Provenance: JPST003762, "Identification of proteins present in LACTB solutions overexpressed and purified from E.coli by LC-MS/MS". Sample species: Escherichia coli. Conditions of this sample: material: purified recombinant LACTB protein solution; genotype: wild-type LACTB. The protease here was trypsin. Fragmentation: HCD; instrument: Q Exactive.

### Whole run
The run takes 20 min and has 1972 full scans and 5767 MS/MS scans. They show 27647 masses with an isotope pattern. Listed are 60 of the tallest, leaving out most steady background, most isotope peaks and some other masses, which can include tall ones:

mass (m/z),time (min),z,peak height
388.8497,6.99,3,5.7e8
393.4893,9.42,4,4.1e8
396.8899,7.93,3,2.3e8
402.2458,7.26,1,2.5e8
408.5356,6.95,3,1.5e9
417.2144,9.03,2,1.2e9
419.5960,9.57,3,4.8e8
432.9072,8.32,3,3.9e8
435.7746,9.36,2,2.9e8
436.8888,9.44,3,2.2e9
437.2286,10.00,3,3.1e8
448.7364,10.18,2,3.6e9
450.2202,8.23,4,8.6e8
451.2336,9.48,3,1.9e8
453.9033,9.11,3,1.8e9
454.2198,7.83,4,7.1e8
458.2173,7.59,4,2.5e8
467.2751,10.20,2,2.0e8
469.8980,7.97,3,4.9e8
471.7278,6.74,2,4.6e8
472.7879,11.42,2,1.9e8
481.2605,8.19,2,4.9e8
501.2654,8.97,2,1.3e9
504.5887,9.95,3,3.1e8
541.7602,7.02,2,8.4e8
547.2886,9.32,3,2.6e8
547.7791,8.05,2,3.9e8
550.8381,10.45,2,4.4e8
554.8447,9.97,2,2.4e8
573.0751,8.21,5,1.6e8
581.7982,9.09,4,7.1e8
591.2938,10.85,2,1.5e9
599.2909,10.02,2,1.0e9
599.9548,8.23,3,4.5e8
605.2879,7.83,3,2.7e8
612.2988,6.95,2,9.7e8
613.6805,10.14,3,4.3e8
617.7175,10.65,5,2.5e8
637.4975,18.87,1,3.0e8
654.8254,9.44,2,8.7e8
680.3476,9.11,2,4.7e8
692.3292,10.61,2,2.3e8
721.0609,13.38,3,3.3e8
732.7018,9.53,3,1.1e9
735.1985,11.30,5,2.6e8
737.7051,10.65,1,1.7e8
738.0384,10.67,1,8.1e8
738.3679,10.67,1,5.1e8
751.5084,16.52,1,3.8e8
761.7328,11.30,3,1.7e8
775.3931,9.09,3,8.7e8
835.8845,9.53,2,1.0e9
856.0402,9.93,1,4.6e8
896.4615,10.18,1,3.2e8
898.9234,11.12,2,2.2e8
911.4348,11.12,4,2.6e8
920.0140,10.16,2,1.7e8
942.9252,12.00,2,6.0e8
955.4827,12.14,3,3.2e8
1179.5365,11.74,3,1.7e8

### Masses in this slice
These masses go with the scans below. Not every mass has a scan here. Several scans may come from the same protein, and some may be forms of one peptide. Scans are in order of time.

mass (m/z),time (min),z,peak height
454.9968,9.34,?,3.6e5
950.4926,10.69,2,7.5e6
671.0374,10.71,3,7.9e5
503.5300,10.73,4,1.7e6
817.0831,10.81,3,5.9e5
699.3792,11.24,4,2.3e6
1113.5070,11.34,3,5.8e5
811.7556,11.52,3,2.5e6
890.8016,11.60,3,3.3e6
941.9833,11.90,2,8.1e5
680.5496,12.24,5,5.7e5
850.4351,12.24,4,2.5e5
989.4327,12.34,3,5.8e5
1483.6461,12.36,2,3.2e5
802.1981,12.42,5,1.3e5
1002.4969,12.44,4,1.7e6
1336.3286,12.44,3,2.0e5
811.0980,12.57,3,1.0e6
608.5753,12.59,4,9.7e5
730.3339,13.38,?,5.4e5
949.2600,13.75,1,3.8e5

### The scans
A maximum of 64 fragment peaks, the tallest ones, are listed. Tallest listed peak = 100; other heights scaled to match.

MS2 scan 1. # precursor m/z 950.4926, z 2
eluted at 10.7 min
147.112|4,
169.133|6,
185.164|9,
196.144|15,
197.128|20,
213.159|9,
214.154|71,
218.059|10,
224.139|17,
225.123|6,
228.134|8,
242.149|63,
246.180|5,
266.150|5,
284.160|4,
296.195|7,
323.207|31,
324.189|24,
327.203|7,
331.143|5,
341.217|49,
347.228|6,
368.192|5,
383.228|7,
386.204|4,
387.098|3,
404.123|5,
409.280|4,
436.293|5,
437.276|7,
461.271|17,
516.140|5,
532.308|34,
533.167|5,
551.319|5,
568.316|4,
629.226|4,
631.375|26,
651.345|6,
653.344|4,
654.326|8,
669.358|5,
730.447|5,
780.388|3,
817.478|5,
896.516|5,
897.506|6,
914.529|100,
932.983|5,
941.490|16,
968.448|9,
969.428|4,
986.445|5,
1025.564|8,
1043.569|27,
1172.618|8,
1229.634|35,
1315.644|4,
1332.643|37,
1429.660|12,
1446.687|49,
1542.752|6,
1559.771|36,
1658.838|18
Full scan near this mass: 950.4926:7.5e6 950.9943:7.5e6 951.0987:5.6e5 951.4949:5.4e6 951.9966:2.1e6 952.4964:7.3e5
Call: QIVLNCGEEPSVVANTVK (confidence 99%)
From: Chaperonin GroEL (groEL, P0A6F7)
Assignments: [(147.11, "y1"), (185.16, "internal-IV-CO"), (213.16, "internal-IV"), (214.15, "a2"), (218.06, "internal-NC"), (224.14, "b2-H2O"), (225.12, "b2-NH3"), (228.13, "internal-LN"), (242.15, "b2"), (246.18, "y2"), (266.15, "internal-PSV-H2O"), (284.16, "internal-PSV"), (323.21, "b3-H2O"), (324.19, "b3-NH3"), (327.20, "internal-VLN"), (331.14, "internal-LNC"), (341.22, "b3"), (347.23, "y3"), (383.23, "internal-PSVV"), (386.20, "internal-VANT"), (404.12, "internal-NCGE"), (436.29, "b4-H2O"), (437.28, "b4-NH3"), (461.27, "y4"), (532.31, "y5"), (551.32, "b5-NH3"), (631.38, "y6"), (653.34, "b6-H2O"), (654.33, "b6-NH3"), (730.45, "y7"), (780.39, "y15(2+)"), (817.48, "y8"), (896.52, "y9-H2O"), (897.51, "y9-NH3"), (914.53, "y9"), (941.49, "precursor-H2O(2+)"), (968.45, "b9-H2O"), (969.43, "b9-NH3"), (1025.56, "y10-H2O"), (1043.57, "y10"), (1172.62, "y11"), (1229.63, "y12"), (1332.64, "y13"), (1429.66, "y14-NH3"), (1446.69, "y14"), (1542.75, "y15-NH3"), (1559.77, "y15"), (1658.84, "y16")]

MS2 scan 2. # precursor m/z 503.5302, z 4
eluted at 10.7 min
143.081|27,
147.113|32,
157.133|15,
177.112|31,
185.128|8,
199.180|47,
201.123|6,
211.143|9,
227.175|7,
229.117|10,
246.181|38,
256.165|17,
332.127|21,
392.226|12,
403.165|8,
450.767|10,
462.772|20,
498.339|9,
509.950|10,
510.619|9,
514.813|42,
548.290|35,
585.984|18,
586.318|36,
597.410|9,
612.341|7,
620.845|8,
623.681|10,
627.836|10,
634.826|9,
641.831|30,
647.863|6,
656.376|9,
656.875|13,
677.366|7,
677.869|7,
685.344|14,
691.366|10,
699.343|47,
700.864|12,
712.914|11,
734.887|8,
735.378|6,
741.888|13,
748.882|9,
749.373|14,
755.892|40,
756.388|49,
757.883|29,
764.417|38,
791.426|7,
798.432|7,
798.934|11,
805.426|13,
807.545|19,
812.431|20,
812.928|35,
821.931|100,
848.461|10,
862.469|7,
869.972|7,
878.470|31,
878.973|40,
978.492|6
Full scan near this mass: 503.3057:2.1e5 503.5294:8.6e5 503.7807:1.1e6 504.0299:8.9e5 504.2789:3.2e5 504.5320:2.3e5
Call: AALIDCLAPDRRVEIEVK (confidence 99%)
From: Outer membrane protein A (ompA, P0A911)
Assignments: [(143.08, "b2"), (147.11, "y1"), (157.13, "internal-AL-CO"), (185.13, "internal-AL"), (199.18, "internal-LI-CO"), (201.12, "internal-ID-CO"), (227.18, "internal-LI"), (229.12, "internal-ID"), (246.18, "y2"), (256.17, "b3"), (332.13, "internal-IDC"), (403.17, "internal-DCLA"), (509.95, "y13(3+)"), (514.81, "y8(2+)"), (548.29, "y14(3+)"), (585.98, "y15(3+)"), (586.32, "y15(3+) iso1"), (612.34, "y10-NH3(2+)"), (623.68, "y16(3+)"), (647.86, "y11-NH3(2+)"), (656.38, "y11(2+)"), (656.88, "y11(2+) iso1"), (712.91, "y12(2+)"), (764.42, "y13(2+)"), (812.93, "y14-H2O(2+)"), (821.93, "y14(2+)"), (878.47, "y15(2+)"), (878.97, "y15(2+) iso1")]

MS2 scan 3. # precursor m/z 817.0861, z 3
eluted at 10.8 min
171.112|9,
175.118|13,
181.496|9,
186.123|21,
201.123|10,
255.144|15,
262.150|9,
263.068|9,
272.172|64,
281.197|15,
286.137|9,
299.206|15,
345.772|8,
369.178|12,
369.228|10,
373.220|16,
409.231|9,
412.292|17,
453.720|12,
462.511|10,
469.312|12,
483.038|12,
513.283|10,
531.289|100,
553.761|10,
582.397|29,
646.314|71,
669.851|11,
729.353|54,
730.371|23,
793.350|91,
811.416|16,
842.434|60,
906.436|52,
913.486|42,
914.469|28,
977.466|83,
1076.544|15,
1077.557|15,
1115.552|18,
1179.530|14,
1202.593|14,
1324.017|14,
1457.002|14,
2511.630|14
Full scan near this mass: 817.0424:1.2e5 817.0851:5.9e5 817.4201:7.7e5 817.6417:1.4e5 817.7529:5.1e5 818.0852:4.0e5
Call: GKIIGIDLGTTNSCVAIM(ox)DGTTPR (confidence 99%)
From: Chaperone protein DnaK (dnaK, P0A6Z0)
Assignments: [(171.11, "internal-IG"), (175.12, "y1"), (186.12, "b2"), (255.14, "y2-NH3"), (263.07, "internal-M(ox)D"), (272.17, "y2"), (281.20, "b3-H2O"), (286.14, "internal-GID"), (299.21, "b3"), (373.22, "y3"), (412.29, "b4"), (453.72, "y8(2+)"), (469.31, "b5"), (513.28, "y5-H2O"), (531.29, "y5"), (582.40, "b6"), (646.31, "y6"), (729.35, "y7-CH4SO"), (793.35, "y7"), (811.42, "precursor-NH3(3+)"), (842.43, "y8-CH4SO"), (906.44, "y8"), (977.47, "y9"), (1076.54, "y10"), (1077.56, "y10 iso1"), (1115.55, "y11-CH4SO"), (1179.53, "y11")]

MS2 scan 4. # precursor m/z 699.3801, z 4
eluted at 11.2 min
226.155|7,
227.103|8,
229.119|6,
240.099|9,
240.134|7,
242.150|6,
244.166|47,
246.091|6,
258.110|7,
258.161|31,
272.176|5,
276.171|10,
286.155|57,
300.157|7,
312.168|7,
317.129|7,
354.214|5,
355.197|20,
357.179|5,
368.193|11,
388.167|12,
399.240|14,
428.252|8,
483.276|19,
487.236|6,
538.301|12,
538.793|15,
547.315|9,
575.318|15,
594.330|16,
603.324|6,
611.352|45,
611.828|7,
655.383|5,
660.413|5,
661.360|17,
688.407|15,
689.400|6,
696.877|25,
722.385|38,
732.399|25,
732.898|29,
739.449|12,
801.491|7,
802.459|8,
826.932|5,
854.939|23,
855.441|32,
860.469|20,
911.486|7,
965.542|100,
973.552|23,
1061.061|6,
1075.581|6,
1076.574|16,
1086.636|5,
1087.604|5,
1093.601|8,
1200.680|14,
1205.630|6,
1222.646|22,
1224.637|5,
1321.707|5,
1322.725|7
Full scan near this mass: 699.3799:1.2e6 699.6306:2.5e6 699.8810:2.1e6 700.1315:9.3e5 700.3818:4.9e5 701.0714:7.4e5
Call: VWIFKGEILGGMAAVEQPEKPAAQPK (confidence 99%)
From: Small ribosomal subunit protein uS3 (rpsC, P0A7V5)
Assignments: [(226.16, "y2-H2O"), (227.10, "internal-PE"), (229.12, "internal-VE"), (240.10, "internal-EQ-H2O"), (240.13, "internal-PAA"), (242.15, "internal-AAV"), (244.17, "y2"), (246.09, "internal-GGM"), (258.11, "internal-EQ"), (258.16, "a2"), (276.17, "internal-FK"), (286.16, "b2"), (300.16, "internal-GEI"), (317.13, "internal-GGMA"), (354.21, "y3-H2O"), (355.20, "y3-NH3"), (357.18, "internal-VEQ"), (368.19, "internal-PAAQ"), (399.24, "b3"), (428.25, "internal-KGEI"), (483.28, "y9(2+)"), (538.30, "y10-H2O(2+)"), (538.79, "y10-NH3(2+)"), (594.33, "y6-NH3"), (611.35, "y6"), (611.83, "y11(2+)"), (661.36, "y12(2+)"), (696.88, "y13(2+)"), (732.40, "y14(2+)"), (732.90, "y14(2+) iso1"), (739.45, "y7"), (854.94, "y17(2+)"), (855.44, "y17(2+) iso1"), (860.47, "b7"), (911.49, "y18(2+)"), (965.54, "y9"), (973.55, "b8"), (1061.06, "y21(2+)"), (1076.57, "y10-NH3"), (1086.64, "b9"), (1093.60, "y10"), (1200.68, "b11"), (1222.65, "y11"), (1321.71, "y12")]

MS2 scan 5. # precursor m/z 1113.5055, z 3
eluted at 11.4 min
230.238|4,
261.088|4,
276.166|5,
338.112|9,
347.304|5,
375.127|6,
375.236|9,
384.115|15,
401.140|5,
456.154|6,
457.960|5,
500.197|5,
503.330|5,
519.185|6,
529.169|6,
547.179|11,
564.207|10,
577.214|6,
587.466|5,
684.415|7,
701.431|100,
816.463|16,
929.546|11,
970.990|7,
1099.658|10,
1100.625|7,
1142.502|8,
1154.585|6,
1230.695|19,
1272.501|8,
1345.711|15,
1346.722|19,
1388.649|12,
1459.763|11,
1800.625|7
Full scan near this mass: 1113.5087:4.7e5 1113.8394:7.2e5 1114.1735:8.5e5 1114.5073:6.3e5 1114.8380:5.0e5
Call: GGDGNYGYNAATEEYGNM(ox)IDMGILDPTKVTR (confidence 90%)
From: Chaperonin GroEL (groEL, P0A6F7)
Assignments: [(276.17, "y2"), (375.24, "y3"), (384.12, "b5-NH3"), (401.14, "b5"), (503.33, "y4"), (547.18, "b6-NH3"), (564.21, "b6"), (684.42, "y6-NH3"), (701.43, "y6"), (816.46, "y7"), (929.55, "y8"), (1099.66, "y10"), (1230.70, "y11"), (1345.71, "y12"), (1346.72, "y12 iso1")]

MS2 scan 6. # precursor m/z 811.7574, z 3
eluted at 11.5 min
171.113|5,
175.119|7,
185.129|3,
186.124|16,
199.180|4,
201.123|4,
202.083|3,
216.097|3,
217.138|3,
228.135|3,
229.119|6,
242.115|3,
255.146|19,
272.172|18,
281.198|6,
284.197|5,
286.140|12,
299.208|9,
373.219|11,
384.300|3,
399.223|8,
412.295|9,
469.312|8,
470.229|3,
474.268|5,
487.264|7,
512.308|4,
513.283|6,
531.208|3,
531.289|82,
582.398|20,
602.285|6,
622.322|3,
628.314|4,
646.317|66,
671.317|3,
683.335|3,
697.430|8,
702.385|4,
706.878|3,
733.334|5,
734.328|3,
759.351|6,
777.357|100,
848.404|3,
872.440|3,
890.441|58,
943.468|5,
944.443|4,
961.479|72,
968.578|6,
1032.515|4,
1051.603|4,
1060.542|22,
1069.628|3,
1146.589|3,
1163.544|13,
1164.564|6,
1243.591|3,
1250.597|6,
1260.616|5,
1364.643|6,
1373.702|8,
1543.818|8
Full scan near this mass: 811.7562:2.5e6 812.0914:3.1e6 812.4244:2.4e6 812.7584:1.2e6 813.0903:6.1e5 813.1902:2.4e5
Against scan 3, the neutral mass is about 15.99 Da lighter. The peaks in common include that scan's b4, b5, b6, y1, y2, y3, y5 and y6. Shifted by that mass: that scan's y7 to 777.36, y8 to 890.44, y9 to 961.48, y10 to 1060.54.
Call: GKIIGIDLGTTNSCVAIMDGTTPR (confidence 99%)
From: Chaperone protein DnaK (dnaK, P0A6Z0)
Assignments: [(171.11, "internal-IG"), (175.12, "y1"), (185.13, "internal-AI"), (186.12, "b2"), (201.12, "internal-ID-CO"), (202.08, "internal-NS"), (216.10, "internal-TN"), (229.12, "internal-ID"), (255.15, "y2-NH3"), (272.17, "y2"), (281.20, "b3-H2O"), (284.20, "internal-IIG"), (286.14, "internal-GID"), (299.21, "b3"), (373.22, "y3"), (384.30, "a4"), (399.22, "internal-IGID"), (412.30, "b4"), (469.31, "b5"), (474.27, "y4"), (513.28, "y5-H2O"), (531.29, "y5"), (582.40, "b6"), (646.32, "y6"), (697.43, "b7"), (759.35, "y7-H2O"), (777.36, "y7"), (890.44, "y8"), (943.47, "y9-H2O"), (961.48, "y9"), (968.58, "b10"), (1060.54, "y10"), (1069.63, "b11"), (1250.60, "y12"), (1364.64, "y13"), (1373.70, "b14"), (1543.82, "b16")]

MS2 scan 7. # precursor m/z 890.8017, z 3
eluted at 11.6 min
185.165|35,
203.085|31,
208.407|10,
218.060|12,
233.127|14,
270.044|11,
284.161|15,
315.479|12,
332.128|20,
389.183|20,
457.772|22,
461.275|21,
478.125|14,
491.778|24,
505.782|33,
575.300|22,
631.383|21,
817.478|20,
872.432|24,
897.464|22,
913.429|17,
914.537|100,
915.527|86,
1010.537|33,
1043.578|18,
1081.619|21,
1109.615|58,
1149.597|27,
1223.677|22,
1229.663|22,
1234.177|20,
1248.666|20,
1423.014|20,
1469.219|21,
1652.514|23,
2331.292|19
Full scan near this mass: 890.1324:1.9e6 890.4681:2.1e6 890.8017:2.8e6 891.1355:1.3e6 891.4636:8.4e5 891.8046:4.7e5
Call: AMEAPLRQIVLNCGEEPSVVANTVK as its M+2 isotope (confidence 85%) / anything else (confidence 15%)
From: Chaperonin GroEL (groEL, P0A6F7)
Assignments: [(203.09, "b2"), (218.06, "internal-NC"), (284.16, "internal-PSV"), (332.13, "b3"), (457.77, "y9(2+)"), (461.28, "y4"), (505.78, "b9(2+)"), (631.38, "y6"), (817.48, "y8"), (897.46, "b8"), (914.54, "y9"), (1010.54, "b9"), (1043.58, "y10"), (1081.62, "a10"), (1109.62, "b10")]

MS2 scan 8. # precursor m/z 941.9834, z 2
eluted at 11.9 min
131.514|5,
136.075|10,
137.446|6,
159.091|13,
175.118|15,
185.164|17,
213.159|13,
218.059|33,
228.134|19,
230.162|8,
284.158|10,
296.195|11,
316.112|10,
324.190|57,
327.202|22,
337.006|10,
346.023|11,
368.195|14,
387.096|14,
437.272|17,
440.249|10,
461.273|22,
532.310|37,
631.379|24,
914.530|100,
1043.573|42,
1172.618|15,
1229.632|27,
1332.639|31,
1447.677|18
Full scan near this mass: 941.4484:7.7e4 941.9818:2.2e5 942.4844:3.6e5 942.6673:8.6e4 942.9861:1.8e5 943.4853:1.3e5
Compared with scan 1, this peptide measures about 17.02 Da lighter. The peaks in common include scan 1's y4, y5, y6, y9, y10, y11, y12 and y13. Moved by the same mass: that scan's b3 to 324.19.
Call: (pyro)-QIVLNCGEEPSVVANTVK (confidence 99%)
From: Chaperonin GroEL (groEL, P0A6F7)
Assignments: [(185.16, "internal-IV-CO"), (213.16, "internal-IV"), (218.06, "internal-NC"), (228.13, "internal-LN"), (284.16, "internal-PSV"), (296.20, "a3"), (316.11, "internal-GEE"), (324.19, "b3"), (327.20, "internal-VLN"), (437.27, "b4"), (461.27, "y4"), (532.31, "y5"), (631.38, "y6"), (914.53, "y9"), (1043.57, "y10"), (1172.62, "y11"), (1229.63, "y12"), (1332.64, "y13")]

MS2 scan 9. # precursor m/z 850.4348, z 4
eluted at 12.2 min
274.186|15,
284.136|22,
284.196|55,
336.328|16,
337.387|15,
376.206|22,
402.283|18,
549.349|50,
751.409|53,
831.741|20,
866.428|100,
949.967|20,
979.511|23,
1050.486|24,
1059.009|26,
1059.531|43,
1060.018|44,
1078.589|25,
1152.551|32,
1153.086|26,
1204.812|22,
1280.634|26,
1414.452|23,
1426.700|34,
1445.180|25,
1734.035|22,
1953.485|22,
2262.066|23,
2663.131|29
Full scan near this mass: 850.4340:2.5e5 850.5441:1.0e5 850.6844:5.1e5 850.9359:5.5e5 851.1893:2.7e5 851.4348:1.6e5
Call: LGIVKPWNSTWFANTKEFADNLDSDFKVR (confidence 90%)
From: Small ribosomal subunit protein uS3 (rpsC, P0A7V5)
Assignments: [(274.19, "y2"), (284.20, "b3"), (376.21, "y6(2+)"), (402.28, "y3"), (549.35, "y4"), (751.41, "y6"), (866.43, "y7"), (949.97, "y16(2+)"), (979.51, "y8"), (1050.49, "y18-NH3(2+)"), (1059.01, "y18(2+)"), (1078.59, "b10-H2O"), (1426.70, "y12")]

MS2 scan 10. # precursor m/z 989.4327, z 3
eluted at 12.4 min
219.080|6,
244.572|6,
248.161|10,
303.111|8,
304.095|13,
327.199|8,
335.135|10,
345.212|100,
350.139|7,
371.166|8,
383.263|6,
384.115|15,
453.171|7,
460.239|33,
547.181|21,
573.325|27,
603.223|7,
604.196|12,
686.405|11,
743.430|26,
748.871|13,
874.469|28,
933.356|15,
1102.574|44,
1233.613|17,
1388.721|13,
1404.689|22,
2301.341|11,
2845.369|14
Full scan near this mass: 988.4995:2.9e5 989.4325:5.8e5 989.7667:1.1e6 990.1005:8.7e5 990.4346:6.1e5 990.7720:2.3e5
Call: GGDGNYGYNAATEEYGNMIDMGILDPTK (confidence 90%)
From: Chaperonin GroEL (groEL, P0A6F7)
Assignments: [(248.16, "y2"), (303.11, "internal-GNM"), (304.10, "internal-DMG"), (327.20, "y3-H2O"), (335.14, "internal-GNY"), (345.21, "y3"), (384.12, "b5-NH3"), (460.24, "y4"), (547.18, "b6-NH3"), (573.33, "y5"), (603.22, "b7-H2O"), (604.20, "b7-NH3"), (686.41, "y6"), (743.43, "y7"), (874.47, "y8"), (1102.57, "y10"), (1233.61, "y11"), (1404.69, "y13")]

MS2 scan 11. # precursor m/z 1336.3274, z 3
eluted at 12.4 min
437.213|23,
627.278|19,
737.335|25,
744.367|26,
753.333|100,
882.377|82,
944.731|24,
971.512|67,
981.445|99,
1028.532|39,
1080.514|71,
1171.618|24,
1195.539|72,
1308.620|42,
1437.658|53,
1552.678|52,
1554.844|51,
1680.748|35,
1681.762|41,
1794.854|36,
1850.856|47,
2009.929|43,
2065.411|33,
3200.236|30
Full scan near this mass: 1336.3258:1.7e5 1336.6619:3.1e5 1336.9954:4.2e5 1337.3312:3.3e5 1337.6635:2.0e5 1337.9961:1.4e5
Call: LIAEAMDKVGKEGVITVEDGTGLQDELDVVEGMQFDR (confidence 90%)
From: Chaperonin GroEL (groEL, P0A6F7)
Assignments: [(437.21, "y3"), (744.37, "b7"), (753.33, "y6"), (882.38, "y7"), (971.51, "b9"), (981.45, "y8"), (1028.53, "b10"), (1080.51, "y9"), (1195.54, "y10"), (1308.62, "y11"), (1437.66, "y12"), (1552.68, "y13"), (1554.84, "b15"), (1680.75, "y14"), (1681.76, "y14 iso1"), (1850.86, "y16")]

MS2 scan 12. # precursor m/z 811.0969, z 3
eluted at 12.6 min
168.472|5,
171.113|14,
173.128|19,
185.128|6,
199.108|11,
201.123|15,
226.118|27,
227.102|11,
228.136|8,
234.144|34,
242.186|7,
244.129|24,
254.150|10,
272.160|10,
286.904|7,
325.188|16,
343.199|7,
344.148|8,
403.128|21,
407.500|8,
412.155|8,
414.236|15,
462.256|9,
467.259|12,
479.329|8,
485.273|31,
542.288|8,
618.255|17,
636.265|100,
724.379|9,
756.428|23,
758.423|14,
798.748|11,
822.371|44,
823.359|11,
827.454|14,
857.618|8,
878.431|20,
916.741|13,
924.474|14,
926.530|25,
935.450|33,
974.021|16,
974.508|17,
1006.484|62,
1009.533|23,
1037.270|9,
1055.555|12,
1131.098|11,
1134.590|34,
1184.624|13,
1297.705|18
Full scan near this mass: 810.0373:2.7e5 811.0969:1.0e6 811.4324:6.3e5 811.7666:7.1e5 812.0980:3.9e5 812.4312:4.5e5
Call: GIDKAVTAAVEELKALSVPCSDSK (confidence 99%)
From: Chaperonin GroEL (groEL, P0A6F7)
Assignments: [(171.11, "b2"), (173.13, "internal-VT-CO"), (185.13, "internal-AL"), (199.11, "b4-NH3(2+)"), (201.12, "internal-VT"), (234.14, "y2"), (242.19, "internal-LK"), (244.13, "internal-DK"), (254.15, "internal-AVT-H2O"), (272.16, "internal-AVT"), (343.20, "b7(2+)"), (403.13, "internal-PCSD"), (414.24, "b4"), (467.26, "b5-H2O"), (485.27, "b5"), (618.26, "y6-H2O"), (636.27, "y6"), (756.43, "b8"), (822.37, "y8"), (827.45, "b9"), (924.47, "y18(2+)"), (926.53, "b10"), (935.45, "y9"), (974.02, "y19(2+)"), (1006.48, "y10"), (1009.53, "y20(2+)"), (1131.10, "y22(2+)"), (1134.59, "y11"), (1184.62, "b12"), (1297.71, "b13")]

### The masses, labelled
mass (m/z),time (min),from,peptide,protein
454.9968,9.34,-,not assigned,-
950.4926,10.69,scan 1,QIVLNCGEEPSVVANTVK,groEL
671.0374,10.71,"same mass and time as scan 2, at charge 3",AALIDCLAPDRRVEIEVK,ompA
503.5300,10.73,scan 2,AALIDCLAPDRRVEIEVK,ompA
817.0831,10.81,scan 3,GKIIGIDLGTTNSCVAIM(ox)DGTTPR,dnaK
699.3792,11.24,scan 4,VWIFKGEILGGMAAVEQPEKPAAQPK,rpsC
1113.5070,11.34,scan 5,GGDGNYGYNAATEEYGNM(ox)IDMGILDPTKVTR,groEL
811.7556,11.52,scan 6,GKIIGIDLGTTNSCVAIMDGTTPR,dnaK
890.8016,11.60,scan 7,AMEAPLRQIVLNCGEEPSVVANTVK as its M+2 isotope,groEL
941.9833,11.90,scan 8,(pyro)-QIVLNCGEEPSVVANTVK,groEL
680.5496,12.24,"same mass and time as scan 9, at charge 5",LGIVKPWNSTWFANTKEFADNLDSDFKVR,rpsC
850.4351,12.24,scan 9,LGIVKPWNSTWFANTKEFADNLDSDFKVR,rpsC
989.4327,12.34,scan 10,GGDGNYGYNAATEEYGNMIDMGILDPTK,groEL
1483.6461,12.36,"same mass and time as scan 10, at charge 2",GGDGNYGYNAATEEYGNMIDMGILDPTK,groEL
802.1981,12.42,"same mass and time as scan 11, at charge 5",LIAEAMDKVGKEGVITVEDGTGLQDELDVVEGMQFDR,groEL
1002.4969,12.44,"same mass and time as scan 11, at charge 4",LIAEAMDKVGKEGVITVEDGTGLQDELDVVEGMQFDR,groEL
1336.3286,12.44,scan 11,LIAEAMDKVGKEGVITVEDGTGLQDELDVVEGMQFDR,groEL
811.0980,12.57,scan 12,GIDKAVTAAVEELKALSVPCSDSK,groEL
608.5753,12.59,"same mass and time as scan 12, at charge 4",GIDKAVTAAVEELKALSVPCSDSK,groEL
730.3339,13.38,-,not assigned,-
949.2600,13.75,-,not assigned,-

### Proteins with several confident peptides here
- Scans 1, 5, 7, 8, 10, 11 and 12: 6 peptides of Chaperonin GroEL (groEL, P0A6F7). These scans cover residues 119-142, 161-197 and 446-501 of its 548 residues.
- Scans 4 and 9: 2 peptides of Small ribosomal subunit protein uS3 (rpsC, P0A7V5). These scans cover residues 12-40 and 200-225 of its 233 residues.